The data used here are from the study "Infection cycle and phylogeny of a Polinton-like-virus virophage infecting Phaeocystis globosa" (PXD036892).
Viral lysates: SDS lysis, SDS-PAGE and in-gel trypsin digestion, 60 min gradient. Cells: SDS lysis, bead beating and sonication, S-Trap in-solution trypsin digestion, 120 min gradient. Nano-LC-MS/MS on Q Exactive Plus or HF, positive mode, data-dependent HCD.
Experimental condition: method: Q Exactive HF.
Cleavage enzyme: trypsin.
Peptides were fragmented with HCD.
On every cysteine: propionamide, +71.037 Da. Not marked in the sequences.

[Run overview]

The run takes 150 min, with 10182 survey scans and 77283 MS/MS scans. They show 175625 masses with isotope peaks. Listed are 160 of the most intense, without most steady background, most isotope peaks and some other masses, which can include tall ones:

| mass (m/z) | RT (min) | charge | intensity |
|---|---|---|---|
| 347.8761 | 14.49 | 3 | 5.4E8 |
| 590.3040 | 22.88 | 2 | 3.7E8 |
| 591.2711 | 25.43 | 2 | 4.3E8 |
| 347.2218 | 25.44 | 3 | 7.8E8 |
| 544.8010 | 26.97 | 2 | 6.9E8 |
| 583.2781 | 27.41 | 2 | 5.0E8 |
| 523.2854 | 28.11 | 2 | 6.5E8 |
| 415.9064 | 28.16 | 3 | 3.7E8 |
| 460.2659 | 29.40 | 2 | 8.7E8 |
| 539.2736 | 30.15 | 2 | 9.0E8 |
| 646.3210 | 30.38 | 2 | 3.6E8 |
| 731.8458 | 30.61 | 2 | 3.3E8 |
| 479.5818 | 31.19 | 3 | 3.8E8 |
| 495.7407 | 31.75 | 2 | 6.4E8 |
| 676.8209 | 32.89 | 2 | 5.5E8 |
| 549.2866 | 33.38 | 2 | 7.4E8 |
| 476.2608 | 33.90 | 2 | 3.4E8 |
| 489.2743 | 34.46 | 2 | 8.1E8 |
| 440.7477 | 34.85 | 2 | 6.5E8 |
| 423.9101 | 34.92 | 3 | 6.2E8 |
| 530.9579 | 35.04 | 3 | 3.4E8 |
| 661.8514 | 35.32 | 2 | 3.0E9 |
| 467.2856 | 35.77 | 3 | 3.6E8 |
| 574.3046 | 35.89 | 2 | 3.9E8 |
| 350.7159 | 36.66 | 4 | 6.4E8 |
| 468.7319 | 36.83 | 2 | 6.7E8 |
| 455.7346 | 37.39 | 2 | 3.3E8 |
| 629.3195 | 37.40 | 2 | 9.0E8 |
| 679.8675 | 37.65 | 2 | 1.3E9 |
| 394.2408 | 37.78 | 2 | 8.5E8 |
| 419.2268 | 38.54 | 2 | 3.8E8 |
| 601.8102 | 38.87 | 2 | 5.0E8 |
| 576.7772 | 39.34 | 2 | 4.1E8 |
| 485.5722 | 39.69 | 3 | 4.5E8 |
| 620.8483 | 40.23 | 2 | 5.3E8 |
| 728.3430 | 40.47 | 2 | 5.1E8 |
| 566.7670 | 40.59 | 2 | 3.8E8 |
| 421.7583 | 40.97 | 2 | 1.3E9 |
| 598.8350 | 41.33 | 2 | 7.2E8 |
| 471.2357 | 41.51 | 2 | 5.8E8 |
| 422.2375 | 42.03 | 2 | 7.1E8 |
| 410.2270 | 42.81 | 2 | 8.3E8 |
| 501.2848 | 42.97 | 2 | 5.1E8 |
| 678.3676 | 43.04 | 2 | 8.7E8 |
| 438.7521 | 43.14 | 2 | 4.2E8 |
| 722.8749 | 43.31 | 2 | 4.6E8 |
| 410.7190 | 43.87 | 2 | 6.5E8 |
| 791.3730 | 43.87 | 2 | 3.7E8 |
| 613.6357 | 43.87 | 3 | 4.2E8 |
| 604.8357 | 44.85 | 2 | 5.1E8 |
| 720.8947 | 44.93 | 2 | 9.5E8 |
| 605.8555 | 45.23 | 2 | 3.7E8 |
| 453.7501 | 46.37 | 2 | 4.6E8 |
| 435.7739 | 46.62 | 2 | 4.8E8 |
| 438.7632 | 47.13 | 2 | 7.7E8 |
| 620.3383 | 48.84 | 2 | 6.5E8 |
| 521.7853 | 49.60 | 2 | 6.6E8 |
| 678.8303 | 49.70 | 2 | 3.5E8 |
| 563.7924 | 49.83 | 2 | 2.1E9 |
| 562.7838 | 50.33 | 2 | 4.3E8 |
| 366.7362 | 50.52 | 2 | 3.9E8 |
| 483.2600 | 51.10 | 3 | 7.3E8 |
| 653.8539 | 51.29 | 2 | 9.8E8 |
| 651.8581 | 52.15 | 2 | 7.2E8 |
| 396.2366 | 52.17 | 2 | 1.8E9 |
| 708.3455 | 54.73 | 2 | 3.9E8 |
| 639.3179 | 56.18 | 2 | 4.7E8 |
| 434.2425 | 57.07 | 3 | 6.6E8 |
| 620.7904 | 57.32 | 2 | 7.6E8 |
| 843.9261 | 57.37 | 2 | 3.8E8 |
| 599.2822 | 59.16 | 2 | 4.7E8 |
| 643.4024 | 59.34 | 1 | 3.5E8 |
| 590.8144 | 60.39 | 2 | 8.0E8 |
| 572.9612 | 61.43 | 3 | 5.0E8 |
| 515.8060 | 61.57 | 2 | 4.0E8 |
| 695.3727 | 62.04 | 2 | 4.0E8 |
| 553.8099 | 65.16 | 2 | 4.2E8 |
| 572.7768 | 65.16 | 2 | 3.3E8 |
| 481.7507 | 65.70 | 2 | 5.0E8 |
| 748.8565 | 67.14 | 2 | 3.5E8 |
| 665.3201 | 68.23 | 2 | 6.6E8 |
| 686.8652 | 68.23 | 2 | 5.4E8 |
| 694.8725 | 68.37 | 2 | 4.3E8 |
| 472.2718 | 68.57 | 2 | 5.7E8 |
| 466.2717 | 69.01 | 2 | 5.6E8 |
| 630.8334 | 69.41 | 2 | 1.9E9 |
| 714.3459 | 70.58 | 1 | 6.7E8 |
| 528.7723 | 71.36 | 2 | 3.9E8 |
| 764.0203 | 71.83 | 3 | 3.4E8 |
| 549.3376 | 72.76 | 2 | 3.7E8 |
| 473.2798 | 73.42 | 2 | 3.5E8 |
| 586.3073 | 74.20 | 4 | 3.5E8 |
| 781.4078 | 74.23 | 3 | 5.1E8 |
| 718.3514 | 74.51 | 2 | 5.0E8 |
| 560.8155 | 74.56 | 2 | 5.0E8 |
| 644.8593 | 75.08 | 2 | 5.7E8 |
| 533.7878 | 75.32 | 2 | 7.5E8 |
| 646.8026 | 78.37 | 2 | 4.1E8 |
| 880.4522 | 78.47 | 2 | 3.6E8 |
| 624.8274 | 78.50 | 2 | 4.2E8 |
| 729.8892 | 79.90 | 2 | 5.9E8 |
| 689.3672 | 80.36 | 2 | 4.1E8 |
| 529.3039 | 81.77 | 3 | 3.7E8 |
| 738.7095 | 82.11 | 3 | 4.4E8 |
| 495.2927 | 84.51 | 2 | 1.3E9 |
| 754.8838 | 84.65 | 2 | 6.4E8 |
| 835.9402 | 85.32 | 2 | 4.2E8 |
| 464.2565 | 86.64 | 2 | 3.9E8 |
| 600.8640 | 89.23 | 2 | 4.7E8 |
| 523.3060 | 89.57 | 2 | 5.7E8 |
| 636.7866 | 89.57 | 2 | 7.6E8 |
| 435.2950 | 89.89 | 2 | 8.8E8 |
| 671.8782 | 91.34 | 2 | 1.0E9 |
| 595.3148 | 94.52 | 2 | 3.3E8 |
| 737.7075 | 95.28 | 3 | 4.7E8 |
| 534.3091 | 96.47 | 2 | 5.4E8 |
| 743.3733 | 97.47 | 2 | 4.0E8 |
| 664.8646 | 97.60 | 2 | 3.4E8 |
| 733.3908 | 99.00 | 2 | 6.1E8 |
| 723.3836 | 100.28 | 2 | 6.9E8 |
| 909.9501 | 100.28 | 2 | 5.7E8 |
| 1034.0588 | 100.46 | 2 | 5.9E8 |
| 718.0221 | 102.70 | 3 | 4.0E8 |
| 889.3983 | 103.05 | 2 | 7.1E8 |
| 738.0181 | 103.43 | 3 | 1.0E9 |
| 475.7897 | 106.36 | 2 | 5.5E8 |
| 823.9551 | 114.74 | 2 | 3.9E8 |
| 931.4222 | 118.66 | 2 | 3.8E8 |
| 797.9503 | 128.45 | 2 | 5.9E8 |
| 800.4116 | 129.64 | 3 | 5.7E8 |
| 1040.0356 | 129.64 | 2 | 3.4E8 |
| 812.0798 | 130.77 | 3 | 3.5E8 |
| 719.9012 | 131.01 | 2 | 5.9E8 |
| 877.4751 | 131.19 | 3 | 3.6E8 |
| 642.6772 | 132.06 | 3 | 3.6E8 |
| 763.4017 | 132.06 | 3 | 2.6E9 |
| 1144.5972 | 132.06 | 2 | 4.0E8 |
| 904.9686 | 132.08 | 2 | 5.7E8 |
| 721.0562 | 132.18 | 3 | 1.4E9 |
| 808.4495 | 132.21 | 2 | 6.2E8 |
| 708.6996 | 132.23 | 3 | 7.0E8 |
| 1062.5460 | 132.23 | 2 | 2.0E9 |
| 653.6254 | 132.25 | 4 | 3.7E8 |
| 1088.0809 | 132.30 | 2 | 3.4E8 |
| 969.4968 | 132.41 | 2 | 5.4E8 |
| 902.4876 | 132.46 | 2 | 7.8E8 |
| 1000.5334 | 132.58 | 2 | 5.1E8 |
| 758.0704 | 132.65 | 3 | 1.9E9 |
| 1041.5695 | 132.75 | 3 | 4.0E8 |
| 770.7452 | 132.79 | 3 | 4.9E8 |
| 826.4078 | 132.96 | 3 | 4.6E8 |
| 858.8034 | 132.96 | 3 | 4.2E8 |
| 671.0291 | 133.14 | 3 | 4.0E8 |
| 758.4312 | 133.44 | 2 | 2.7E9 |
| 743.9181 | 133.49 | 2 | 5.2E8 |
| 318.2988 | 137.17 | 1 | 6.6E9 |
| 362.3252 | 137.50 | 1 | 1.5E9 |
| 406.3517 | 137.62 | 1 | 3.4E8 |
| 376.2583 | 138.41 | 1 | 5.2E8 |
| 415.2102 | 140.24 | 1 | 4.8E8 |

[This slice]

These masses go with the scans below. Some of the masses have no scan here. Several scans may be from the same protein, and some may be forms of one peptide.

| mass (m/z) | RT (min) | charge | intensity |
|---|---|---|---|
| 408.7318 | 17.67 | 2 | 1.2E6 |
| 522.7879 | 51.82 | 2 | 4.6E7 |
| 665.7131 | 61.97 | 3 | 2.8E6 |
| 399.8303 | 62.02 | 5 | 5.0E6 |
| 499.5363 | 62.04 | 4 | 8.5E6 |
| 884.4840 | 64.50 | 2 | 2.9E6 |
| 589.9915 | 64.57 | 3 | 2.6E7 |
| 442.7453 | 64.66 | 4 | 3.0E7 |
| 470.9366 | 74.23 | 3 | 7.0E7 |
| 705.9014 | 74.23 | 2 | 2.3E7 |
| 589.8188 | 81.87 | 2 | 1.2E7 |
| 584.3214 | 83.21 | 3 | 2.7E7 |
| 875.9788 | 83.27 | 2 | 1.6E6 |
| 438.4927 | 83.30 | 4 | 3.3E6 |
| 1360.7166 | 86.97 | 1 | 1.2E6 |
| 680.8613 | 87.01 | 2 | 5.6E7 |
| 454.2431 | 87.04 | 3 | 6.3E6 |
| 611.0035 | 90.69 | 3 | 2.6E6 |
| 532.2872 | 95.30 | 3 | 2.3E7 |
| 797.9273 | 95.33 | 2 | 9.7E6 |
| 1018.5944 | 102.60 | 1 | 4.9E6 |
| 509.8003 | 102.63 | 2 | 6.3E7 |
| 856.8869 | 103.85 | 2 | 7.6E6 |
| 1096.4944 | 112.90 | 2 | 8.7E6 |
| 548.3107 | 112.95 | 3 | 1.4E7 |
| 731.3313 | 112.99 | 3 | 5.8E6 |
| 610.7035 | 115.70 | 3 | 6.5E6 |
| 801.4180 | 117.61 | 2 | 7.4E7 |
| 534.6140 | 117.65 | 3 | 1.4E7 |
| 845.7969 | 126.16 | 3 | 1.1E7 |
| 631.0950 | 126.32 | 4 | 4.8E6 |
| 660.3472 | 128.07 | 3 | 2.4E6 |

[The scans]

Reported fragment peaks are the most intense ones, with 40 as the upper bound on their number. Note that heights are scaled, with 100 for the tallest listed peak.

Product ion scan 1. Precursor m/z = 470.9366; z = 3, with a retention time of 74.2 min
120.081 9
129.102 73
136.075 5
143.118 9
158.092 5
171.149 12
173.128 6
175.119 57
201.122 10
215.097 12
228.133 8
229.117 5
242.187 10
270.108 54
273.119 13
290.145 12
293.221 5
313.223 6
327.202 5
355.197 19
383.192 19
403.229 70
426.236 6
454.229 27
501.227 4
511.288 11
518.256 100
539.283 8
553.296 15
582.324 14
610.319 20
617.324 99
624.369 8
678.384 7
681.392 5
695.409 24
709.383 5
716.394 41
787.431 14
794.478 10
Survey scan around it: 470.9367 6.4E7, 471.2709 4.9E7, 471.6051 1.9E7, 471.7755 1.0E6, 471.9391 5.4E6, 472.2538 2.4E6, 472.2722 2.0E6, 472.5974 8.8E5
Top hit: IKPGDIAVVDIDR [0.98]
Protein: Clp protease ATP binding subunit (clpC, R9ZTU6, Phaeocystis globosa)
Explained peaks: y1-NH3 (158.09), y1 (175.12), internal-DI-CO (201.12), internal-DI (229.12), b2 (242.19), internal-PGD (270.11), y2-NH3 (273.12), y2 (290.15), internal-PGDI (383.19), y3 (403.23), internal-PGDIA (454.23), y4-NH3 (501.23), b5 (511.29), y4 (518.26), internal-PGDIAV (553.30), y5 (617.32), b6 (624.37), b7-NH3 (678.38), b7 (695.41), y6 (716.39), y7 (787.43), b8 (794.48)

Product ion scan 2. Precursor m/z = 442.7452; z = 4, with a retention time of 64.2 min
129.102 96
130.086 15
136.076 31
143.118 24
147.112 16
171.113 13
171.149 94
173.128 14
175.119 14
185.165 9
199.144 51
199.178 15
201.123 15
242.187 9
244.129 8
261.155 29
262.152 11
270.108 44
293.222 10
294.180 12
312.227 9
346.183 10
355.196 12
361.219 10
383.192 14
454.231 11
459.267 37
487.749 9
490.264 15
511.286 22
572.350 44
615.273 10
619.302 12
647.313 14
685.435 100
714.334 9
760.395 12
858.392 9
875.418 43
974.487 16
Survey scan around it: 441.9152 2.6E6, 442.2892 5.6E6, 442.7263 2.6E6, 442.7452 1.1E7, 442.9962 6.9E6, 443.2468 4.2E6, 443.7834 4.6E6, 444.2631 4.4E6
Compared with scan 1, this peptide measures about 357.16 Da heavier. The peaks in common include scan 1's b2 and b5. Shifted by that mass: scan 1's y2 to 647.31 (y5 here), y3 to 760.40 (y6 here), y4 to 875.42 (y7 here), y5 to 974.49 (y8 here).
Top hit: IKPGDIAVVDIDRDNK [0.99]
Protein: Clp protease ATP binding subunit (clpC, R9ZTU6, Phaeocystis globosa)
Explained peaks: y1-H2O (129.10), y1-NH3 (130.09), y1 (147.11), b2 (242.19), y2-NH3 (244.13), y2 (261.16), internal-PGD (270.11), internal-PGDI (383.19), internal-PGDIA (454.23), y8 2+ (487.75), b5 (511.29), y5 (647.31), y6 (760.40), y7-NH3 (858.39), y7 (875.42), y8 (974.49)

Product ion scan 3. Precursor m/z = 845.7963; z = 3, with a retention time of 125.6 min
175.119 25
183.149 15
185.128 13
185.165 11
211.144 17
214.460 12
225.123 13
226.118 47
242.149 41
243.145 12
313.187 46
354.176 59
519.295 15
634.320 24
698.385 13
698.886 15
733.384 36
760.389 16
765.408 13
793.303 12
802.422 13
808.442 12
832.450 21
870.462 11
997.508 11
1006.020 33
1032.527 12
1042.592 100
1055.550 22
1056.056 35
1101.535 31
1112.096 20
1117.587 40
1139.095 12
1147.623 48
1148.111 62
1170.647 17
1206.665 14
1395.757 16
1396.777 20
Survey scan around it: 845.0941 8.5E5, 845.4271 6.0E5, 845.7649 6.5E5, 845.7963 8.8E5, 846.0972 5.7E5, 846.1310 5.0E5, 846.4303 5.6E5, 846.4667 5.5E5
Top hit: none found

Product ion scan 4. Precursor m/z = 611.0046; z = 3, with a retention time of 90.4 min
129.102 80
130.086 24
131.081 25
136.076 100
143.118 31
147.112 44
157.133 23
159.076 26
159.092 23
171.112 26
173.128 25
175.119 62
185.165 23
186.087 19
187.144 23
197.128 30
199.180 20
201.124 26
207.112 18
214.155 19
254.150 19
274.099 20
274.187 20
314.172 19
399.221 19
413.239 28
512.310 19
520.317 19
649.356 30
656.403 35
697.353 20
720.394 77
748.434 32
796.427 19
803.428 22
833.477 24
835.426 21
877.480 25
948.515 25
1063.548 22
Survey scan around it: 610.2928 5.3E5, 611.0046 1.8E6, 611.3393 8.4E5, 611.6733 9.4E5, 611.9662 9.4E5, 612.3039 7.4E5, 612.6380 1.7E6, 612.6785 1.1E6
Top hit: QLTKNEVGQIAELM[Oxidation]LK [0.90]
Protein: Clp protease ATP binding subunit (clpC, R9ZTU6, Phaeocystis globosa)
Explained peaks: y1-H2O (129.10), y1-NH3 (130.09), y1 (147.11), a2 (214.16), internal-IAE (314.17), y4 (520.32), y5 (649.36), b6-NH3 (697.35), y6 (720.39), y7 (833.48)

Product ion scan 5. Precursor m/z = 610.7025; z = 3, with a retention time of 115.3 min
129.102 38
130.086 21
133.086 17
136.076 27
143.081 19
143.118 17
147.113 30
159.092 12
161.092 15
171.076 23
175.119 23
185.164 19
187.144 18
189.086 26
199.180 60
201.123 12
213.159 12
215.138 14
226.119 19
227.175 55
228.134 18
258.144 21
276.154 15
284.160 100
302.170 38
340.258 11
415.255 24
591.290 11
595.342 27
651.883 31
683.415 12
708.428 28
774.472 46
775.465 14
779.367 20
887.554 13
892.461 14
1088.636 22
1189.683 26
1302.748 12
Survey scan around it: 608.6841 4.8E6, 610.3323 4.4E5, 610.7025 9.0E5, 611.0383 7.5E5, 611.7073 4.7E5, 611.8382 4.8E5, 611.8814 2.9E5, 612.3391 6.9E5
Top hit: STLLILTSNIGSK[Methyl]VIEK [0.80]
Protein: Clp protease ATP binding subunit (clpC, R9ZTU6, Phaeocystis globosa), if the peptide is right
Explained peaks: y1-H2O (129.10), y1-NH3 (130.09), y1 (147.11), a2 (161.09), b2-H2O (171.08), internal-VI-CO (185.16), internal-TL-CO (187.14), b2 (189.09), internal-LL-CO (199.18), internal-VI (213.16), internal-TL (215.14), internal-LL (227.18), internal-NI (228.13), y2-H2O (258.14), y2 (276.15), b3-H2O (284.16), b3 (302.17), internal-LLI (340.26), b4 (415.26), y11 2+ (595.34), y12 2+ (651.88), y13 2+ (708.43), y7 (774.47), y8 (887.55), y10 (1088.64), y11 (1189.68), y12 (1302.75)

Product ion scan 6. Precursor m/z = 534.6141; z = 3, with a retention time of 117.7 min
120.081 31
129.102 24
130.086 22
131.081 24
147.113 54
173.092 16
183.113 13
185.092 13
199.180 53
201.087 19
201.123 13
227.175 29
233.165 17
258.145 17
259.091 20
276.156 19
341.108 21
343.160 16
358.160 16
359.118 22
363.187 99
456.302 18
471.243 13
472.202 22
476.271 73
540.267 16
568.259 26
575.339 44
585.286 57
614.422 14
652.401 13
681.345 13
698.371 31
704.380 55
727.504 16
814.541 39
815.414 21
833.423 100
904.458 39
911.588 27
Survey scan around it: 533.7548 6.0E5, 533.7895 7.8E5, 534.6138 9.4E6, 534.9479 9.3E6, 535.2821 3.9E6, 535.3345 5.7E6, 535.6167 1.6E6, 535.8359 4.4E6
Top hit: LLEDNLAEEVLSEK [0.99]
Protein: Clp protease ATP binding subunit (clpC, R9ZTU6, Phaeocystis globosa)
Explained peaks: y1-H2O (129.10), y1-NH3 (130.09), y1 (147.11), y3-H2O 2+ (173.09), internal-LS-H2O (183.11), a2 (199.18), internal-AE (201.09), internal-LS (201.12), b2 (227.18), y2-H2O (258.15), internal-EE (259.09), y2 (276.16), internal-EDN-H2O (341.11), internal-DNL (343.16), internal-LED (358.16), internal-EDN (359.12), y3 (363.19), b4 (471.24), internal-LEDN (472.20), y4 (476.27), b5-NH3 (568.26), y5 (575.34), b5 (585.29), b6-NH3 (681.35), b6 (698.37), y6 (704.38), y7-H2O (815.41), y7 (833.42), y8 (904.46)

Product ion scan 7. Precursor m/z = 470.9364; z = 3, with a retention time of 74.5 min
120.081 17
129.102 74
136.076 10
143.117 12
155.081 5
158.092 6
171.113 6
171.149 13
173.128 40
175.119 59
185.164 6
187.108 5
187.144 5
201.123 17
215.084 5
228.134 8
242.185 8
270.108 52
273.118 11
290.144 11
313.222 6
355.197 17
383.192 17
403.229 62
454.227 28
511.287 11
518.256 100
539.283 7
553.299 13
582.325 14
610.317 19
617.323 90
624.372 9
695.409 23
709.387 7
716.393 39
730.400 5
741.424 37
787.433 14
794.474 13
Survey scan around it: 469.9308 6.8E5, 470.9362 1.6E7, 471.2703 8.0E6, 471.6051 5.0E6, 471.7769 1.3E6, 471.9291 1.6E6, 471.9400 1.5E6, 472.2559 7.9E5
Same precursor as scan 1 and at about the same time. The peaks in common include scan 1's b8, y1, y2, y3, y4, y5, y6 and y7.
Top hit: IKPGDIAVVDIDR [0.98]
Protein: Clp protease ATP binding subunit (clpC, R9ZTU6, Phaeocystis globosa)
Explained peaks: internal-AV-CO (143.12), internal-PG (155.08), y1-NH3 (158.09), internal-AV (171.11), y1 (175.12), b2 (242.19), internal-PGD (270.11), y2-NH3 (273.12), y2 (290.14), internal-PGDI (383.19), y3 (403.23), internal-PGDIA (454.23), b5 (511.29), y4 (518.26), internal-PGDIAV (553.30), y5 (617.32), b6 (624.37), b7 (695.41), y6 (716.39), y7 (787.43), b8 (794.47)

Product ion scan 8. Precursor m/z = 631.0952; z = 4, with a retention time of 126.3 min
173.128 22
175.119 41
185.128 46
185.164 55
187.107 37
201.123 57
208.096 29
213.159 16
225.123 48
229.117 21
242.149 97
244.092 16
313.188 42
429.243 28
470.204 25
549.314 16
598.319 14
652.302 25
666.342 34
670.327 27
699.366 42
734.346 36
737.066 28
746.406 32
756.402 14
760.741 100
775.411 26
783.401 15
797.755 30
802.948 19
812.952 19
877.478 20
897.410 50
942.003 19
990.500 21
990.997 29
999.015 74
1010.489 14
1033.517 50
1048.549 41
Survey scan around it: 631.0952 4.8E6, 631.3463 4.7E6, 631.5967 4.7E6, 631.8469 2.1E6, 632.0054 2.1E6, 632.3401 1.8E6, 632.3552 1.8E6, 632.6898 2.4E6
Top hit: IQALVNEELKQYFR[Methyl]PEFLNR [0.50]; IQALVNEELK[Methyl]QYFRPEFLNR [0.35]
The fragments leave the site open.
Protein: Clp protease ATP binding subunit (clpC, R9ZTU6, Phaeocystis globosa)
Explained peaks under the best match: y1 (175.12), internal-AL (185.13), internal-LV-CO (185.16), internal-LV (213.16), b2-NH3 (225.12), b2 (242.15), internal-NE (244.09), b3 (313.19), y4 (549.31), y15 3+ (666.34), y16 3+ (699.37), y17 3+ (737.07), y11 2+ (756.40), y18 3+ (760.74), y6 (775.41), y12 2+ (812.95), y13 2+ (877.48), y14 2+ (942.00), y15-NH3 2+ (990.50), y15-NH3 2+ 13C (991.00), y15 2+ (999.02), y16 2+ (1048.55)

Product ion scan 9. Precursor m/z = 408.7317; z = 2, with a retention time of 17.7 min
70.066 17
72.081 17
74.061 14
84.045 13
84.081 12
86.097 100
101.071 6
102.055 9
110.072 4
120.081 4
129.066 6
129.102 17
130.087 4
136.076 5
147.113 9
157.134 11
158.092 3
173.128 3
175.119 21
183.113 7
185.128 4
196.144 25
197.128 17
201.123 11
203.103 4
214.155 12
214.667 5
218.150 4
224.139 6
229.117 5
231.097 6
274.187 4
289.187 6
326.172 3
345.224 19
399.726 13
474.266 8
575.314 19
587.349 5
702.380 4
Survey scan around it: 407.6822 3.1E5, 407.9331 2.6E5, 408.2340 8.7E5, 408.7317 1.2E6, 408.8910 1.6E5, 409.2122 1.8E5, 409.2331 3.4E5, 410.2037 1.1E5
Top hit: QLTEAVR [0.60]; QITEAVR [0.35]
These differ only by I and L, which have the same mass.
Protein: Clp protease ATP binding subunit (clpC, R9ZTU6, Phaeocystis globosa)
Explained peaks under the best match: imm. V (72.08), imm. T (74.06), imm. E-H2O (84.05), imm. L/I (86.10), a1 (101.07), imm. E (102.06), y1-NH3 (158.09), y1 (175.12), internal-TE-CO (203.10), a2 (214.16), b2-H2O (224.14), internal-TE (231.10), y2 (274.19), b3-NH3 (326.17), y3 (345.22), prec-H2O 2+ (399.73), y4 (474.27), y5 (575.31)

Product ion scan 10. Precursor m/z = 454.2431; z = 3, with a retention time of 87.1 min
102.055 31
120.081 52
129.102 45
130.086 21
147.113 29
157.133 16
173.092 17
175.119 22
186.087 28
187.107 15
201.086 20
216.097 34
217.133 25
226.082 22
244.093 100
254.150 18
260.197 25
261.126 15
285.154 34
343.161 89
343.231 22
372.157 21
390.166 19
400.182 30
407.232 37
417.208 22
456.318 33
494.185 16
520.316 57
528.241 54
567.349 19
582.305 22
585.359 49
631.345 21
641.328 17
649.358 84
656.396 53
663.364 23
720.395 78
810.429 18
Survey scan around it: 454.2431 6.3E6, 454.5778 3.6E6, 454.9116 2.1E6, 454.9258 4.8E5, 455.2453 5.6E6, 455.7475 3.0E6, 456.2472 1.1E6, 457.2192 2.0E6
Against scan 4, this peptide measures about 470.28 Da lighter. The peaks in common include that scan's y1, y4, y5 and y6.
Top hit: NEVGQIAELM[Oxidation]LK [0.99]
Protein: Clp protease ATP binding subunit (clpC, R9ZTU6, Phaeocystis globosa)
Explained peaks: imm. E (102.06), y1-H2O (129.10), y1-NH3 (130.09), y1 (147.11), internal-AE-CO (173.09), internal-GQ (186.09), internal-AE (201.09), a2 (216.10), b2-H2O (226.08), b2 (244.09), y2 (260.20), internal-LM[Oxidation] (261.13), internal-VGQ (285.15), b3 (343.16), y3-CH4SO (343.23), internal-ELM[Oxidation]-H2O (372.16), internal-ELM[Oxidation] (390.17), b4 (400.18), y3 (407.23), y4-CH4SO (456.32), y4 (520.32), b5 (528.24), y5-CH4SO (585.36), y5-H2O (631.35), b6 (641.33), y5 (649.36), y6-CH4SO (656.40), y6 (720.40)

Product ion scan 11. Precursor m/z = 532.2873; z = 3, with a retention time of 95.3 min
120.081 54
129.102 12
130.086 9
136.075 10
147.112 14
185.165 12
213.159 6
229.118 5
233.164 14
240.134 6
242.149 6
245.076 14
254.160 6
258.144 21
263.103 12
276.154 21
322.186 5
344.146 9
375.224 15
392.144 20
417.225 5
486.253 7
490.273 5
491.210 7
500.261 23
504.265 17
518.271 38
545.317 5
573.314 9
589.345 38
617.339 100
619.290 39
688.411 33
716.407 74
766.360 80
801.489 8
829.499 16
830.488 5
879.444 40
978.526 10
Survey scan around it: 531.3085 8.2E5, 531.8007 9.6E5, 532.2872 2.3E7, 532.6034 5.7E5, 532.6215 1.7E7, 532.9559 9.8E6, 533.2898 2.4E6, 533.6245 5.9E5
Top hit: RPYTVVLFDEVEK [0.99]
Protein: Clp protease ATP binding subunit (clpC, R9ZTU6, Phaeocystis globosa)
Explained peaks: imm. F (120.08), y1-H2O (129.10), y1-NH3 (130.09), imm. Y (136.08), y1 (147.11), internal-VL-CO (185.17), internal-VL (213.16), internal-EV (229.12), internal-DE (245.08), b2 (254.16), y2-H2O (258.14), internal-FD (263.10), y2 (276.15), internal-DEV (344.15), y3 (375.22), internal-FDE (392.14), b3 (417.23), y4-H2O (486.25), a4 (490.27), internal-FDEV (491.21), b4-H2O (500.26), y4 (504.27), b4 (518.27), a5 (589.35), b5 (617.34), y5 (619.29), a6 (688.41), b6 (716.41), y6 (766.36), b7 (829.50), y7 (879.44)

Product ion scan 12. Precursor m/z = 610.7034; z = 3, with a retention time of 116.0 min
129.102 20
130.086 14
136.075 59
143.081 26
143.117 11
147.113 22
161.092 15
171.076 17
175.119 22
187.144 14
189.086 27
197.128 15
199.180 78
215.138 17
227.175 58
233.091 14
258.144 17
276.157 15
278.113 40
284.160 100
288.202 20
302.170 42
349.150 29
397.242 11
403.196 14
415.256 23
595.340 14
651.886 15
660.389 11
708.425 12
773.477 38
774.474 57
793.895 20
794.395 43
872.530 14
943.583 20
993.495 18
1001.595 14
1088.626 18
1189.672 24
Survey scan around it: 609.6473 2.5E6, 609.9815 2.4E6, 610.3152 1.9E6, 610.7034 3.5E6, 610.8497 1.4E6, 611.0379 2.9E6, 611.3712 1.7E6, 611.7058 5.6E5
Top hit: STLLILTSNIGSK[Methyl]VIEK [0.80]
Protein: Clp protease ATP binding subunit (clpC, R9ZTU6, Phaeocystis globosa), if the peptide is right
Explained peaks: y1-H2O (129.10), y1-NH3 (130.09), y1 (147.11), a2 (161.09), b2-H2O (171.08), internal-TL-CO (187.14), b2 (189.09), internal-TL-H2O (197.13), internal-LL-CO (199.18), internal-TL (215.14), internal-LL (227.18), y2-H2O (258.14), y2 (276.16), b3-H2O (284.16), b3 (302.17), b4-H2O (397.24), b4 (415.26), y11 2+ (595.34), y12 2+ (651.89), y13 2+ (708.43), y7 (774.47), y9 (1001.60), y10 (1088.63), y11 (1189.67)

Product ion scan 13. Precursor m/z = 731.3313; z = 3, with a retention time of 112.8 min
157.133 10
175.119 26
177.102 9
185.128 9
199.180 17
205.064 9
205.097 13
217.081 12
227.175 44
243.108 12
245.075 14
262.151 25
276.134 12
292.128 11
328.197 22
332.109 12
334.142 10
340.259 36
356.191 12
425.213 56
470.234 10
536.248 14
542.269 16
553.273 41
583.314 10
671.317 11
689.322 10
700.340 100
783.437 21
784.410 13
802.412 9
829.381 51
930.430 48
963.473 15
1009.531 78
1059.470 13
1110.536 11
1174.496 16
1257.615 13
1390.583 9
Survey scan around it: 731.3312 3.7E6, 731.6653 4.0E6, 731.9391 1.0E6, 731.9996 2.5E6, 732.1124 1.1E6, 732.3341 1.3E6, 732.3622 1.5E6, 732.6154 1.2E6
Top hit: GAGGLGFELSEDETEFQYSR [0.99]
Protein: Clp protease ATP binding subunit (clpC, R9ZTU6, Phaeocystis globosa)
Explained peaks: y1 (175.12), internal-GF-CO (177.10), internal-GF (205.10), internal-SE (217.08), b4 (243.11), internal-ED (245.08), y2 (262.15), internal-FQ (276.13), internal-QY (292.13), a5 (328.20), internal-SED (332.11), internal-GFE (334.14), b5 (356.19), y3 (425.21), y4-NH3 (536.25), b7-H2O (542.27), y4 (553.27), b8-H2O (671.32), b8 (689.32), y5 (700.34), b9 (802.41), y6 (829.38), y7 (930.43), y8 (1059.47), y9 (1174.50), y11 (1390.58)

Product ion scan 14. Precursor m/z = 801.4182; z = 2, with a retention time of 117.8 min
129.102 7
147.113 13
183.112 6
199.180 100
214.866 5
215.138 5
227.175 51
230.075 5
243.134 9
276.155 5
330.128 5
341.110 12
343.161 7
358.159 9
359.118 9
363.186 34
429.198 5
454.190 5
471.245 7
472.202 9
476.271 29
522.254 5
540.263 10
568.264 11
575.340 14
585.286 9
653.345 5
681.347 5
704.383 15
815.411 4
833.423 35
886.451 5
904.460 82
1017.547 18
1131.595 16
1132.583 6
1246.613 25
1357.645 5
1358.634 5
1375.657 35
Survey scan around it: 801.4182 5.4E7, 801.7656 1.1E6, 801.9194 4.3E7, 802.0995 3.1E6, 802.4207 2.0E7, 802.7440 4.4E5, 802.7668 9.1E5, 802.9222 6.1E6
The same neutral mass as scan 6, in a different charge state and at about the same time. Recurring here: scan 6's y1, y2, y3, y4, y5, y6, y7 and y8.
Top hit: LLEDNLAEEVLSEK [0.99]
Protein: Clp protease ATP binding subunit (clpC, R9ZTU6, Phaeocystis globosa)
Explained peaks: y1-H2O (129.10), y1 (147.11), a2 (199.18), internal-LE-CO (215.14), b2 (227.18), internal-DN (230.08), internal-LE (243.13), y2 (276.16), internal-AEE (330.13), internal-EDN-H2O (341.11), internal-DNL (343.16), internal-LED (358.16), internal-EDN (359.12), y3 (363.19), internal-AEEV (429.20), b4 (471.25), internal-LEDN (472.20), y4 (476.27), b5-NH3 (568.26), y5 (575.34), b5 (585.29), b6-NH3 (681.35), y6 (704.38), y7-H2O (815.41), y7 (833.42), y8-H2O (886.45), y8 (904.46), y9 (1017.55), y10 (1131.60), y11 (1246.61), y12-H2O (1357.65), y12-NH3 (1358.63), y12 (1375.66)

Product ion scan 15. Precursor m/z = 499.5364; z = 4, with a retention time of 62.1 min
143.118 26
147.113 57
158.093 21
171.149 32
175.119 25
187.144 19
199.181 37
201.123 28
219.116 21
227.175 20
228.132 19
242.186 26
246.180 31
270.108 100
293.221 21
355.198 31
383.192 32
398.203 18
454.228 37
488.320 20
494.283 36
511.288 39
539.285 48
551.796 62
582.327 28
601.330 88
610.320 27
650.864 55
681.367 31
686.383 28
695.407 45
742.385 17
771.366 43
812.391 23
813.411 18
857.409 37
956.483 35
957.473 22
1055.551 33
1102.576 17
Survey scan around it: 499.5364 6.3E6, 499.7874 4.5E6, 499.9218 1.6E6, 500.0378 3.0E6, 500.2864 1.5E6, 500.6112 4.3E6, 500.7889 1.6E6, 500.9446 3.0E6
Compared with scan 2, this peptide measures about 227.16 Da heavier. Recurring here: scan 2's b2, b5 and y1. Shifted by that mass, divided by the ion's charge: scan 2's y2 to 488.32 (y4 here), y7 to 1102.58 (y9 here), y8 2+ to 601.33 (y10 2+ here).
Top hit: IKPGDIAVVDIDRDNKVK [0.99]
Protein: Clp protease ATP binding subunit (clpC, R9ZTU6, Phaeocystis globosa)
Explained peaks: y1 (147.11), b2 (242.19), y2 (246.18), internal-PGD (270.11), internal-PGDI (383.19), internal-KPGD (398.20), internal-PGDIA (454.23), y4 (488.32), y8 2+ (494.28), b5 (511.29), y9 2+ (551.80), y10 2+ (601.33), y11 2+ (650.86), y12 2+ (686.38), b7 (695.41), y9 (1102.58)

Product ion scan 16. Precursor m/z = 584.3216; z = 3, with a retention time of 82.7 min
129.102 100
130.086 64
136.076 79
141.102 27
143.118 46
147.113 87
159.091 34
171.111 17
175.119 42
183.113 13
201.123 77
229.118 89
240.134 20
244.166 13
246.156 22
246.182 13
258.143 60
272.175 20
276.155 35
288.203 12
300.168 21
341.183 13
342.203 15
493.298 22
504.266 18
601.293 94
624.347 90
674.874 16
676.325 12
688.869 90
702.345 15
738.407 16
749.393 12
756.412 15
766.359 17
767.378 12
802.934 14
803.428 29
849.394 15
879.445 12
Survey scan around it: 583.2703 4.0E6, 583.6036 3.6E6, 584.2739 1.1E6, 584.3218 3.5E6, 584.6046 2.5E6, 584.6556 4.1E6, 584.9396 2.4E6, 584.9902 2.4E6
Compared with scan 11, this peptide measures about 156.10 Da heavier. Shared peaks include that scan's y1, y2, y4, y6 and y7.
Top hit: RRPYTVVLFDEVEK [0.90]
Protein: Clp protease ATP binding subunit (clpC, R9ZTU6, Phaeocystis globosa)
Explained peaks: y1-H2O (129.10), y1-NH3 (130.09), imm. Y (136.08), y1 (147.11), internal-TV-H2O (183.11), internal-TV (201.12), internal-EV (229.12), y2-H2O (258.14), y2 (276.16), b8 2+ (493.30), y4 (504.27), b10 2+ (624.35), b11 2+ (688.87), b12 2+ (738.41), b6-NH3 (756.41), y6 (766.36), y7 (879.45)

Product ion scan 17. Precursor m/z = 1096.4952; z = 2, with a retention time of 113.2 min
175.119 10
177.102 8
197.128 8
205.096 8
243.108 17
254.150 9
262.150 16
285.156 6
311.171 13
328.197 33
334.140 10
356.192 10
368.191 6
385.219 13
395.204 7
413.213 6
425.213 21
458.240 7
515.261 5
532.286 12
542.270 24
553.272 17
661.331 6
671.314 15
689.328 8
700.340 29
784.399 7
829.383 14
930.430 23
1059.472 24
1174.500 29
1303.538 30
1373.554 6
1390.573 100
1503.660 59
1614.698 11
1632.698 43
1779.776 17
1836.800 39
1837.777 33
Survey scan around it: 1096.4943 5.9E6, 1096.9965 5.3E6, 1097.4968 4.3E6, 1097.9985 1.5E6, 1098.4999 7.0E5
The same neutral mass as scan 13, at another charge and at about the same time. The peaks in common include that scan's y3, y4, y5, y6, y7, y8, y9 and y11.
Top hit: GAGGLGFELSEDETEFQYSR [0.99]
Protein: Clp protease ATP binding subunit (clpC, R9ZTU6, Phaeocystis globosa)
Explained peaks: y1 (175.12), internal-GF-CO (177.10), internal-GF (205.10), b4 (243.11), y2 (262.15), internal-GGLG (285.16), a5 (328.20), internal-GFE (334.14), b5 (356.19), a6 (385.22), b6-H2O (395.20), b6 (413.21), y3 (425.21), b7-H2O (542.27), y4 (553.27), a8 (661.33), b8-H2O (671.31), b8 (689.33), y5 (700.34), b9-H2O (784.40), y6 (829.38), y7 (930.43), y8 (1059.47), y9 (1174.50), y10 (1303.54), y11-NH3 (1373.55), y11 (1390.57), y12 (1503.66), y13-H2O (1614.70), y13 (1632.70), y14 (1779.78), y15 (1836.80)

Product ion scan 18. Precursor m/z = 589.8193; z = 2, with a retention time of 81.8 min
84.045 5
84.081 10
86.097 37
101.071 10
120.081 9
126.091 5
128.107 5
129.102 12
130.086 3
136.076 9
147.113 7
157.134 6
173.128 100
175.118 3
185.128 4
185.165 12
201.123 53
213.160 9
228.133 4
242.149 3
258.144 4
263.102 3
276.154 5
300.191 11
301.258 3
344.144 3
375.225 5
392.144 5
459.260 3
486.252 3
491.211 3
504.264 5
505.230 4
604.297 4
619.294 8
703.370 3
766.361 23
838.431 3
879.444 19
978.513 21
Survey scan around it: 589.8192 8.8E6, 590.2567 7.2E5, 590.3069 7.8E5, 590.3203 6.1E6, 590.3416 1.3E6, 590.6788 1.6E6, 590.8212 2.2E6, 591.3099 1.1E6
Relative to scan 11, the neutral mass is about 416.22 Da lighter. Shared peaks include scan 11's y1, y2, y3, y4, y5, y6 and y7. Shifted by that mass: scan 11's b5 to 201.12 (b2 here), b6 to 300.19 (b3 here).
Top hit: TVVLFDEVEK [0.99]
Protein: Clp protease ATP binding subunit (clpC, R9ZTU6, Phaeocystis globosa)
Explained peaks: imm. E-H2O (84.05), imm. K-NH3 (84.08), imm. L/I (86.10), imm. F (120.08), y1-H2O (129.10), y1-NH3 (130.09), y1 (147.11), a2 (173.13), internal-VL-CO (185.17), b2 (201.12), internal-VL (213.16), y2-H2O (258.14), internal-FD (263.10), y2 (276.15), b3 (300.19), internal-DEV (344.14), y3 (375.23), internal-FDE (392.14), y4-H2O (486.25), internal-FDEV (491.21), y4 (504.26), internal-LFDE (505.23), y5 (619.29), y6 (766.36), y7 (879.44), y8 (978.51)

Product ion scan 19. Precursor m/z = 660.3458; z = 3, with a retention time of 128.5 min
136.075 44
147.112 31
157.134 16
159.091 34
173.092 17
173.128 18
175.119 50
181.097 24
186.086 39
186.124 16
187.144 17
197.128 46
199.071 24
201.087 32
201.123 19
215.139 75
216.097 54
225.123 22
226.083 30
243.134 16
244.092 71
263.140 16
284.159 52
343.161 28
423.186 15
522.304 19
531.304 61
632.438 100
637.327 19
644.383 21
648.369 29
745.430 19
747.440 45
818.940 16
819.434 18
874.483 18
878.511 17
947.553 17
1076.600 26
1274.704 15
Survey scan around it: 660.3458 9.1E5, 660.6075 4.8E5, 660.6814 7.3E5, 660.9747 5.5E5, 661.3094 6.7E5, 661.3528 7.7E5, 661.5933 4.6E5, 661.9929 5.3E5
Relative to scan 10, this peptide measures about 618.31 Da heavier. The peaks in common include that scan's b2 and b3. Moved by the same mass: scan 10's y2 to 878.51 (y7 here).
Top hit: NEVGQIAELM[Oxidation]LKDVFTR [0.85]
Protein: Clp protease ATP binding subunit (clpC, R9ZTU6, Phaeocystis globosa)
Explained peaks: y1 (175.12), a2 (216.10), b2-H2O (226.08), b2 (244.09), b3 (343.16), y4 (522.30), y5 (637.33), y14 2+ (818.94), y14 2+ 13C (819.43), y7 (878.51), y11-CH4SO (1274.70)

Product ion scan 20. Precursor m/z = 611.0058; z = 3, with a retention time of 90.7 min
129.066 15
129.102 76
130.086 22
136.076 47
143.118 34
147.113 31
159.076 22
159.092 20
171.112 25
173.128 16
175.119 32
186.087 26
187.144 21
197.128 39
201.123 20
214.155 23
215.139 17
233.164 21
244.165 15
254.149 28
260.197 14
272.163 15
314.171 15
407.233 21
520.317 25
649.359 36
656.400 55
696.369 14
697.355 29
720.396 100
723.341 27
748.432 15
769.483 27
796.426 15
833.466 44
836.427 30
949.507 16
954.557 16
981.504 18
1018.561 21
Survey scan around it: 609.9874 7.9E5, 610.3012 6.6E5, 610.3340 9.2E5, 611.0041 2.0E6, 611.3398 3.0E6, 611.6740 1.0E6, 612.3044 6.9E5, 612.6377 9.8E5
Same precursor as scan 4 and at about the same time. Shared peaks include that scan's y1, y4, y5 and y6.
Top hit: QLTKNEVGQIAELM[Oxidation]LK [0.99]
Protein: Clp protease ATP binding subunit (clpC, R9ZTU6, Phaeocystis globosa)
Explained peaks: y1-H2O (129.10), y1-NH3 (130.09), y1 (147.11), a2 (214.16), y2 (260.20), internal-IAE (314.17), y3 (407.23), y4 (520.32), y5 (649.36), y6-CH4SO (656.40), b6-H2O (696.37), b6-NH3 (697.36), y6 (720.40), y7-CH4SO (769.48), b7-NH3 (796.43), y9-CH4SO (954.56), b9-NH3 (981.50), y9 (1018.56)

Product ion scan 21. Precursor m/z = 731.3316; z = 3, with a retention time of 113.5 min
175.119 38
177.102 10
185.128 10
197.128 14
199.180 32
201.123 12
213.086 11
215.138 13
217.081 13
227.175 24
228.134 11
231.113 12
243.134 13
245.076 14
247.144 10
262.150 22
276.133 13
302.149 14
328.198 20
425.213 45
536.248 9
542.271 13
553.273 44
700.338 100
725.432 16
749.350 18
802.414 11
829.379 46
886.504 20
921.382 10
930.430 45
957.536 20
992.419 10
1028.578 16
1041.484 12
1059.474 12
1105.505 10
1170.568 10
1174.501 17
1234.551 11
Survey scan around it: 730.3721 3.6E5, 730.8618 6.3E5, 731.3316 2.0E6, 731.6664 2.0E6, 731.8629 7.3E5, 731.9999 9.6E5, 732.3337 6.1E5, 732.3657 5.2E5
The same precursor as scan 13. Shared peaks include scan 13's y2, y3, y4, y5, y6, y7, y8 and y9.
Top hit: GAGGLGFELSEDETEFQYSR [0.99]
Protein: Clp protease ATP binding subunit (clpC, R9ZTU6, Phaeocystis globosa)
Explained peaks: y1 (175.12), internal-LS (201.12), internal-EL-CO (215.14), internal-SE (217.08), internal-GGL (228.13), internal-EL (243.13), internal-ED (245.08), y2 (262.15), internal-FQ (276.13), y3 (425.21), y4-NH3 (536.25), b7-H2O (542.27), y4 (553.27), y5 (700.34), b9 (802.41), y6 (829.38), y7 (930.43), y8 (1059.47), y9 (1174.50)

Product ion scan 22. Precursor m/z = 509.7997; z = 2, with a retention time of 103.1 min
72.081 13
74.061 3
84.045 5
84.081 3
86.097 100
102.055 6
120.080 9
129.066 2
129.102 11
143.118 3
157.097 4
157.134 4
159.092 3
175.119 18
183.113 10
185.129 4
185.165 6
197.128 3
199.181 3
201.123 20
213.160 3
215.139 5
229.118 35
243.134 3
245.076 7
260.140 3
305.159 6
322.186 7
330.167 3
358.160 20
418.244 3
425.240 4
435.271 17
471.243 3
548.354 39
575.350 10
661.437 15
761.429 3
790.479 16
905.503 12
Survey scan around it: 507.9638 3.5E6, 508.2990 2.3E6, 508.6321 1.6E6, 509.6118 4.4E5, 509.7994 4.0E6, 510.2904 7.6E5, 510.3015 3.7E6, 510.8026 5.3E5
Top hit: LDEIIIFR [0.99]
Protein: Clp protease ATP binding subunit (clpC, R9ZTU6, Phaeocystis globosa)
Explained peaks: imm. E-H2O (84.05), imm. L/I (86.10), imm. E (102.06), imm. F (120.08), y1 (175.12), a2 (201.12), internal-EI-CO (215.14), b2 (229.12), internal-EI (243.13), internal-DE (245.08), y2-NH3 (305.16), y2 (322.19), a3 (330.17), b3 (358.16), y3-NH3 (418.24), y3 (435.27), b4 (471.24), y4 (548.35), y5 (661.44), y6 (790.48), y7 (905.50)

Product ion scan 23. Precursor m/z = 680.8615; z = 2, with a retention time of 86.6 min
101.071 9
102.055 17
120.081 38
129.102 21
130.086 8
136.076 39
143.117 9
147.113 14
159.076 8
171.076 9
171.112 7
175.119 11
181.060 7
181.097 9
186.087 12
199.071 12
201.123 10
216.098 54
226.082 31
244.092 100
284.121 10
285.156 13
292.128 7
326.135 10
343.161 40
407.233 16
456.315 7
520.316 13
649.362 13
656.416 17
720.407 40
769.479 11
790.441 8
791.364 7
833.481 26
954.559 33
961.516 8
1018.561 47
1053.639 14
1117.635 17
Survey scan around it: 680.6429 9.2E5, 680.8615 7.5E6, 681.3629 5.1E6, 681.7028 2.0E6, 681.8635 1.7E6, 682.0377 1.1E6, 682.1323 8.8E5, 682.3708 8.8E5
Same neutral mass as scan 10, in a different charge state and at about the same time. The peaks in common include scan 10's b2, b3, y1, y3, y4 and y5.
Top hit: NEVGQIAELM[Oxidation]LK [0.99]
Protein: Clp protease ATP binding subunit (clpC, R9ZTU6, Phaeocystis globosa)
Explained peaks: imm. Q (101.07), imm. E (102.06), y1-H2O (129.10), y1-NH3 (130.09), y1 (147.11), internal-GQ (186.09), a2 (216.10), b2-H2O (226.08), b2 (244.09), internal-VGQ (285.16), b3-NH3 (326.14), b3 (343.16), y3 (407.23), y4 (520.32), y5 (649.36), y7-CH4SO (769.48), y7 (833.48), y9-CH4SO (954.56), y9 (1018.56), y10 (1117.64)

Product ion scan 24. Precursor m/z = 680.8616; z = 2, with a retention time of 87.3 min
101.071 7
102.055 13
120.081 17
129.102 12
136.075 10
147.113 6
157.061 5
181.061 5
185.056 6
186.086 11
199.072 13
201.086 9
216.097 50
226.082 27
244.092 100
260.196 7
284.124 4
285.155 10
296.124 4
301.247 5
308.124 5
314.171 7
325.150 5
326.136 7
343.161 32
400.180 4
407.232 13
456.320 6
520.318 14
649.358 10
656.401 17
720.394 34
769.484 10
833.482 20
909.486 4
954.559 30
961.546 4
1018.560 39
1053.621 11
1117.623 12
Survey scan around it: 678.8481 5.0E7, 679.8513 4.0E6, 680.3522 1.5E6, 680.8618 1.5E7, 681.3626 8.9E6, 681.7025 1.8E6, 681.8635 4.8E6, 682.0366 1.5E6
The same precursor as scan 23. Recurring here: scan 23's b3, y1, y3, y4, y5, y7, y9 and y10.
Top hit: NEVGQIAELM[Oxidation]LK [0.99]
Protein: Clp protease ATP binding subunit (clpC, R9ZTU6, Phaeocystis globosa)
Explained peaks: imm. Q (101.07), imm. E (102.06), y1-H2O (129.10), y1 (147.11), internal-GQ (186.09), internal-AE (201.09), a2 (216.10), b2-H2O (226.08), b2 (244.09), y2 (260.20), internal-VGQ (285.16), internal-IAE (314.17), b3-H2O (325.15), b3-NH3 (326.14), b3 (343.16), b4 (400.18), y3 (407.23), y4-CH4SO (456.32), y4 (520.32), y5 (649.36), y6-CH4SO (656.40), y6 (720.39), y7-CH4SO (769.48), y7 (833.48), y9-CH4SO (954.56), y8 (961.55), y9 (1018.56), y10 (1117.62)

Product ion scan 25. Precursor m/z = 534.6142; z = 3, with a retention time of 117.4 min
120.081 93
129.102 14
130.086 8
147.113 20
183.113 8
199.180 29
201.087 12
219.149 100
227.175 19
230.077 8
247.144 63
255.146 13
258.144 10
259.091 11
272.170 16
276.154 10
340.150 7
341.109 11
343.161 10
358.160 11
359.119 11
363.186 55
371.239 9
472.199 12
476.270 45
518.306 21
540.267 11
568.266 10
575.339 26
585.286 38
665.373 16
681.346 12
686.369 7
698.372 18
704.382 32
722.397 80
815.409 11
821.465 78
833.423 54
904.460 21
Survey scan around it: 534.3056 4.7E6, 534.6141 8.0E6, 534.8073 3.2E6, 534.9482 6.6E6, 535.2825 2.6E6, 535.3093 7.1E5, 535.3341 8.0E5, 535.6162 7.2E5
Same precursor as scan 6 and at about the same time. Shared peaks include scan 6's y1, y2, y3, y4, y5, y6, y7 and y8.
Top hit: LLEDNLAEEVLSEK [0.99]
Protein: Clp protease ATP binding subunit (clpC, R9ZTU6, Phaeocystis globosa)
Explained peaks: y1-H2O (129.10), y1-NH3 (130.09), y1 (147.11), a2 (199.18), internal-AE (201.09), b2 (227.18), internal-DN (230.08), y2-H2O (258.14), internal-EE (259.09), y2 (276.15), internal-LED-H2O (340.15), internal-EDN-H2O (341.11), internal-DNL (343.16), internal-LED (358.16), internal-EDN (359.12), y3 (363.19), internal-LEDN (472.20), y4 (476.27), b5-NH3 (568.27), y5 (575.34), b5 (585.29), b6-NH3 (681.35), y6-H2O (686.37), b6 (698.37), y6 (704.38), y7-H2O (815.41), y7 (833.42), y8 (904.46)
Looks chimeric with: VFVGFFVPR [z=2] - b2 (247.14), y2 (272.17), y3 (371.24), y4 (518.31), y5 (665.37), y6 (722.40), y7 (821.47)

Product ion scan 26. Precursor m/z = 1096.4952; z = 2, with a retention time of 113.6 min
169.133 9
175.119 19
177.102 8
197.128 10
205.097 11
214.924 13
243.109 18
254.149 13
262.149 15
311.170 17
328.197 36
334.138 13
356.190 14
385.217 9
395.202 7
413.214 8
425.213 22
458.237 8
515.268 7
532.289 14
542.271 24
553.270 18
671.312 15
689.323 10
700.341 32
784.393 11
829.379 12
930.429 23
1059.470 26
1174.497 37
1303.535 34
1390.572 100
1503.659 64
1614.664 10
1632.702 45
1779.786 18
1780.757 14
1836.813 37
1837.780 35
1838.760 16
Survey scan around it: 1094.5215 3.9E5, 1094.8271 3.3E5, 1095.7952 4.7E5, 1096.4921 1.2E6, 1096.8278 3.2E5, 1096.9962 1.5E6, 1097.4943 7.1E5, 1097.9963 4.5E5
The same precursor as scan 17 and at about the same time. Shared peaks include that scan's y8, y9, y10, y11, y12, y13, y14 and y15.
Top hit: GAGGLGFELSEDETEFQYSR [0.99]
Protein: Clp protease ATP binding subunit (clpC, R9ZTU6, Phaeocystis globosa)
Explained peaks: y1 (175.12), internal-GF-CO (177.10), internal-GF (205.10), b4 (243.11), y2 (262.15), a5 (328.20), internal-GFE (334.14), b5 (356.19), a6 (385.22), b6-H2O (395.20), b6 (413.21), y3 (425.21), b7-H2O (542.27), y4 (553.27), b8-H2O (671.31), b8 (689.32), y5 (700.34), b9-H2O (784.39), y6 (829.38), y7 (930.43), y8 (1059.47), y9 (1174.50), y10 (1303.54), y11 (1390.57), y12 (1503.66), y13-H2O (1614.66), y13 (1632.70), y14 (1779.79), y15 (1836.81)

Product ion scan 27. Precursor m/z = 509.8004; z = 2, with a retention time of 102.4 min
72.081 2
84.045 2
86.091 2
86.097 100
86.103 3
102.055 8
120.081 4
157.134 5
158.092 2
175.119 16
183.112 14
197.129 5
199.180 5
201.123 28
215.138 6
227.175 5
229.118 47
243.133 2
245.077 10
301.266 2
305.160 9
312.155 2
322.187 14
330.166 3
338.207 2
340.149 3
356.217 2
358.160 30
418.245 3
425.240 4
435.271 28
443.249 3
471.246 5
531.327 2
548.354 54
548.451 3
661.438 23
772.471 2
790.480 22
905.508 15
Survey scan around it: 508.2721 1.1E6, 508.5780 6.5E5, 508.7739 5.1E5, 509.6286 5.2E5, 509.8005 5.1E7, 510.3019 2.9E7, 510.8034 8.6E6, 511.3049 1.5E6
Same precursor as scan 22. The peaks in common include scan 22's b4, y1, y2, y3, y4, y5, y6 and y7.
Top hit: LDEIIIFR [0.99]
Protein: Clp protease ATP binding subunit (clpC, R9ZTU6, Phaeocystis globosa)
Explained peaks: imm. E-H2O (84.05), imm. L/I (86.10), imm. E (102.06), imm. F (120.08), y1-NH3 (158.09), y1 (175.12), internal-II-CO (199.18), a2 (201.12), internal-EI-CO (215.14), internal-II (227.18), b2 (229.12), internal-EI (243.13), internal-DE (245.08), y2-NH3 (305.16), y2 (322.19), a3 (330.17), internal-EII-H2O (338.21), b3-H2O (340.15), internal-EII (356.22), b3 (358.16), y3-NH3 (418.25), y3 (435.27), a4 (443.25), b4 (471.25), y4-NH3 (531.33), y4 (548.35), y5 (661.44), y6-H2O (772.47), y6 (790.48), y7 (905.51)

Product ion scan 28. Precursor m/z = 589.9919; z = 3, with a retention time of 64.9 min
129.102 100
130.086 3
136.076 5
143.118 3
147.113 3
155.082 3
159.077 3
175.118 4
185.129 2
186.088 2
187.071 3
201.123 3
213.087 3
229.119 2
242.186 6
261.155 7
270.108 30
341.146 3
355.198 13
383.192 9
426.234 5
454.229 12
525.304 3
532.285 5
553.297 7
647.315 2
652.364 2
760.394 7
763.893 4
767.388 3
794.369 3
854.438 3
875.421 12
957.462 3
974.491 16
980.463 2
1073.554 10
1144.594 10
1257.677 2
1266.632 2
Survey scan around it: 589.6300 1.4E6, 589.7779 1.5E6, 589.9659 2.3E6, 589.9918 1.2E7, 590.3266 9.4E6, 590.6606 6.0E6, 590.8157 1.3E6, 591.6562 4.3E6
Same neutral mass as scan 2, at another charge. Recurring here: scan 2's b2, y1, y2, y5, y6, y7 and y8.
Top hit: IKPGDIAVVDIDRDNK [0.99]
Protein: Clp protease ATP binding subunit (clpC, R9ZTU6, Phaeocystis globosa)
Explained peaks: y1-H2O (129.10), y1-NH3 (130.09), y1 (147.11), b2 (242.19), y2 (261.16), internal-PGD (270.11), internal-PGDI (383.19), internal-PGDIA (454.23), y4 (532.29), internal-PGDIAV (553.30), y5 (647.32), y6 (760.39), y14 2+ (763.89), y7 (875.42), y8-NH3 (957.46), y8 (974.49), y9 (1073.55), y10 (1144.59), y11 (1257.68)

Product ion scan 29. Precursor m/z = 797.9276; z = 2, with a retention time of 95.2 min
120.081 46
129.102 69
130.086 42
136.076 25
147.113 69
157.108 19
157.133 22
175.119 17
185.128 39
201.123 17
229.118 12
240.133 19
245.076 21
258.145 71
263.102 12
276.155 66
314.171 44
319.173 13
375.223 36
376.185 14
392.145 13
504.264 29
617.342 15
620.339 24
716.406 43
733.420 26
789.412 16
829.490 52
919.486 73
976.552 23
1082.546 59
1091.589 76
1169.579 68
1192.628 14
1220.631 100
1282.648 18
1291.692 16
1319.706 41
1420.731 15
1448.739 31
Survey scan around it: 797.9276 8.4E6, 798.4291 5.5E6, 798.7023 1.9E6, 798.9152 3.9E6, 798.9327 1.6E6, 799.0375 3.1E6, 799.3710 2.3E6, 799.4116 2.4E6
Same neutral mass as scan 11, in a different charge state and at about the same time. Recurring here: that scan's b5, b6, b7, y1, y2, y3 and y4.
Top hit: RPYTVVLFDEVEK [0.99]
Protein: Clp protease ATP binding subunit (clpC, R9ZTU6, Phaeocystis globosa)
Explained peaks: imm. F (120.08), y1-H2O (129.10), y1-NH3 (130.09), imm. Y (136.08), y1 (147.11), internal-TV (201.12), internal-EV (229.12), internal-DE (245.08), y2-H2O (258.15), internal-FD (263.10), y2 (276.16), y3 (375.22), internal-LFD (376.19), internal-FDE (392.15), y4 (504.26), b5 (617.34), b6 (716.41), prec-NH3 2+ (789.41), b7 (829.49), b8 (976.55), b9 (1091.59), a10 (1192.63), b10 (1220.63), b11 (1319.71), y12-H2O (1420.73), b12 (1448.74)

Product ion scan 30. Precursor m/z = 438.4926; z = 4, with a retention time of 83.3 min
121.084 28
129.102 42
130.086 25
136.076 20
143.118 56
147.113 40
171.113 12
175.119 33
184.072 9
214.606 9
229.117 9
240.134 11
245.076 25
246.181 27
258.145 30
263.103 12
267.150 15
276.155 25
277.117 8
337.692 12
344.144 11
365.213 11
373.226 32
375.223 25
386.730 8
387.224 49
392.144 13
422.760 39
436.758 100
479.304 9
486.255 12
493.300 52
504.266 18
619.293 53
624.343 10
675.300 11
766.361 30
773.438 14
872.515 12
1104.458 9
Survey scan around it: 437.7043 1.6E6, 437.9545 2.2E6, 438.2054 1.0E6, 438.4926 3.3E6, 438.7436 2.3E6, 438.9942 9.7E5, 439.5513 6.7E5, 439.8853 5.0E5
Same neutral mass as scan 16, in a different charge state. Shared peaks include that scan's b8 2+, b10 2+, y1, y2, y4 and y6.
Top hit: RRPYTVVLFDEVEK [0.99]
Protein: Clp protease ATP binding subunit (clpC, R9ZTU6, Phaeocystis globosa)
Explained peaks: y1-H2O (129.10), y1-NH3 (130.09), imm. Y (136.08), y1 (147.11), internal-EV (229.12), internal-DE (245.08), y2-H2O (258.15), internal-FD (263.10), y2 (276.16), b5 2+ (337.69), internal-DEV (344.14), y3 (375.22), b6 2+ (387.22), internal-FDE (392.14), b7 2+ (436.76), y4-H2O (486.26), b8 2+ (493.30), y4 (504.27), y5 (619.29), b10 2+ (624.34), y6 (766.36), b6 (773.44), b7 (872.52)

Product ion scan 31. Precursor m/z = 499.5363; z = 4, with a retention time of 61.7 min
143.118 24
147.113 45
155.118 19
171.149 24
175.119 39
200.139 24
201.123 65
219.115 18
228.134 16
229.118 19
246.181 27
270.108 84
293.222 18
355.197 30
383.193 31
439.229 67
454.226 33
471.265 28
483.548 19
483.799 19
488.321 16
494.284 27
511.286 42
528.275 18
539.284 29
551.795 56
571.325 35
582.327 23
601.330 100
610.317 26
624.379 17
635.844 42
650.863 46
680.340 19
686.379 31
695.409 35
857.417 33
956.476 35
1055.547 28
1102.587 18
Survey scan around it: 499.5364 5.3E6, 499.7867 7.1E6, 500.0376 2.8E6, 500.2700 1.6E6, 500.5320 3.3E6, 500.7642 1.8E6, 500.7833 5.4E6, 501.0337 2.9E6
Same precursor as scan 15 and at about the same time. The peaks in common include scan 15's y2, y4, y8 2+, y9, y9 2+, y10 2+, y11 2+ and y12 2+.
Top hit: IKPGDIAVVDIDRDNKVK [0.99]
Protein: Clp protease ATP binding subunit (clpC, R9ZTU6, Phaeocystis globosa)
Explained peaks: y1 (147.11), y2 (246.18), internal-PGD (270.11), internal-PGDI (383.19), internal-PGDIA (454.23), y17 4+ (471.27), y4 (488.32), y8 2+ (494.28), b5 (511.29), y9 2+ (551.80), y10 2+ (601.33), y11 2+ (650.86), y12 2+ (686.38), b7 (695.41), y9 (1102.59)

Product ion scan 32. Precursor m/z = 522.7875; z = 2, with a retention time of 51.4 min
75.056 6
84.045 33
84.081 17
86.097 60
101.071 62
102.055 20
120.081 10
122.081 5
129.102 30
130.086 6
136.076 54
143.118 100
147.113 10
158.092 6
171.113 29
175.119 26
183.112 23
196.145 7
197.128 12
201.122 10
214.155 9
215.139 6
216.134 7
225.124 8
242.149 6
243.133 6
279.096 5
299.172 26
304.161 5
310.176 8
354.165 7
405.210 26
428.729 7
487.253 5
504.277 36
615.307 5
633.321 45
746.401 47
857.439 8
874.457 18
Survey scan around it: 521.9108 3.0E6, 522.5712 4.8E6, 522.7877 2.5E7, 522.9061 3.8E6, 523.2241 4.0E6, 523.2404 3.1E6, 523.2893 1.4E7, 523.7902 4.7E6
Top hit: GIQLEVTER [0.99]
Protein: Clp protease ATP binding subunit (clpC, R9ZTU6, Phaeocystis globosa)
Explained peaks: imm. E-H2O (84.05), imm. L/I (86.10), imm. Q (101.07), imm. E (102.06), a2 (143.12), y1-NH3 (158.09), b2 (171.11), y1 (175.12), internal-VT-H2O (183.11), internal-VT (201.12), internal-IQ-CO (214.16), internal-LE-CO (215.14), internal-LE-H2O (225.12), internal-IQ (242.15), internal-LE (243.13), b3 (299.17), y2 (304.16), y3 (405.21), y7-H2O 2+ (428.73), y4-NH3 (487.25), y4 (504.28), y5-H2O (615.31), y5 (633.32), y6 (746.40), y7-NH3 (857.44), y7 (874.46)

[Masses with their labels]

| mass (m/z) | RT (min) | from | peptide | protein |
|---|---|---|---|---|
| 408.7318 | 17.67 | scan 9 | QLTEAVR (I or L uncertain) | clpC |
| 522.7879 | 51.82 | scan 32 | GIQLEVTER | clpC |
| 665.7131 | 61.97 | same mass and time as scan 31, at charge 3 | IKPGDIAVVDIDRDNKVK | clpC |
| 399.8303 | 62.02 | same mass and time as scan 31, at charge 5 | IKPGDIAVVDIDRDNKVK | clpC |
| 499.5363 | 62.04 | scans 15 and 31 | IKPGDIAVVDIDRDNKVK | clpC |
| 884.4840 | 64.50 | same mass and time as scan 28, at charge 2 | IKPGDIAVVDIDRDNK | clpC |
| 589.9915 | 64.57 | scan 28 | IKPGDIAVVDIDRDNK | clpC |
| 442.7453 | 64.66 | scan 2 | IKPGDIAVVDIDRDNK | clpC |
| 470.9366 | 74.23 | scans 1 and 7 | IKPGDIAVVDIDR | clpC |
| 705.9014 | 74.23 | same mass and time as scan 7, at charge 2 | IKPGDIAVVDIDR | clpC |
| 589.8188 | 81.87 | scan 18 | TVVLFDEVEK | clpC |
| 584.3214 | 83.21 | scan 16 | RRPYTVVLFDEVEK | clpC |
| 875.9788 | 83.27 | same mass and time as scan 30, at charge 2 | RRPYTVVLFDEVEK | clpC |
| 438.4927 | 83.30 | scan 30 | RRPYTVVLFDEVEK | clpC |
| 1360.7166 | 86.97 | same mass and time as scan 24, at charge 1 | NEVGQIAELM[Oxidation]LK | clpC |
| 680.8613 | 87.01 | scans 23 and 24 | NEVGQIAELM[Oxidation]LK | clpC |
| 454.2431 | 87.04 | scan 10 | NEVGQIAELM[Oxidation]LK | clpC |
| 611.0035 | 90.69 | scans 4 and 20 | QLTKNEVGQIAELM[Oxidation]LK | clpC |
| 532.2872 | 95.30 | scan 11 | RPYTVVLFDEVEK | clpC |
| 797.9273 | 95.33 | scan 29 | RPYTVVLFDEVEK | clpC |
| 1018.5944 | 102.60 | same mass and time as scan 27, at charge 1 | LDEIIIFR | clpC |
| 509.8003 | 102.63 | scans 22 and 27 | LDEIIIFR | clpC |
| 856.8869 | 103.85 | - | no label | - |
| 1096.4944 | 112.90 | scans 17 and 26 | GAGGLGFELSEDETEFQYSR | clpC |
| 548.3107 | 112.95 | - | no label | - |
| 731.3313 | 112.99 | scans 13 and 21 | GAGGLGFELSEDETEFQYSR | clpC |
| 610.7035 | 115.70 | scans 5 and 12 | STLLILTSNIGSK[Methyl]VIEK (uncertain) | clpC, if the peptide is right |
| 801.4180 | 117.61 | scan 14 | LLEDNLAEEVLSEK | clpC |
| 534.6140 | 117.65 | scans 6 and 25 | LLEDNLAEEVLSEK | clpC |
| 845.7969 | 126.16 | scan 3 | no label | - |
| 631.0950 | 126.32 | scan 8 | IQALVNEELKQYFR[Methyl]PEFLNR (site uncertain) | clpC |
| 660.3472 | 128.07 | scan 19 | NEVGQIAELM[Oxidation]LKDVFTR | clpC |

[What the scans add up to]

- Scans 1, 2, 4, 6, 7, 8, 9, 10, 11, 13, 14, 15, 16, 17, 18, 19, 20, 21, 22, 23, 24, 25, 26, 27, 28, 29, 30, 31 and 32: 15 peptides of Clp protease ATP binding subunit (clpC, R9ZTU6, Phaeocystis globosa). These scans cover residues 607-627, 674-742, 747-755 and 781-812 of its 830 residues. Scans 5 and 12 may belong here too.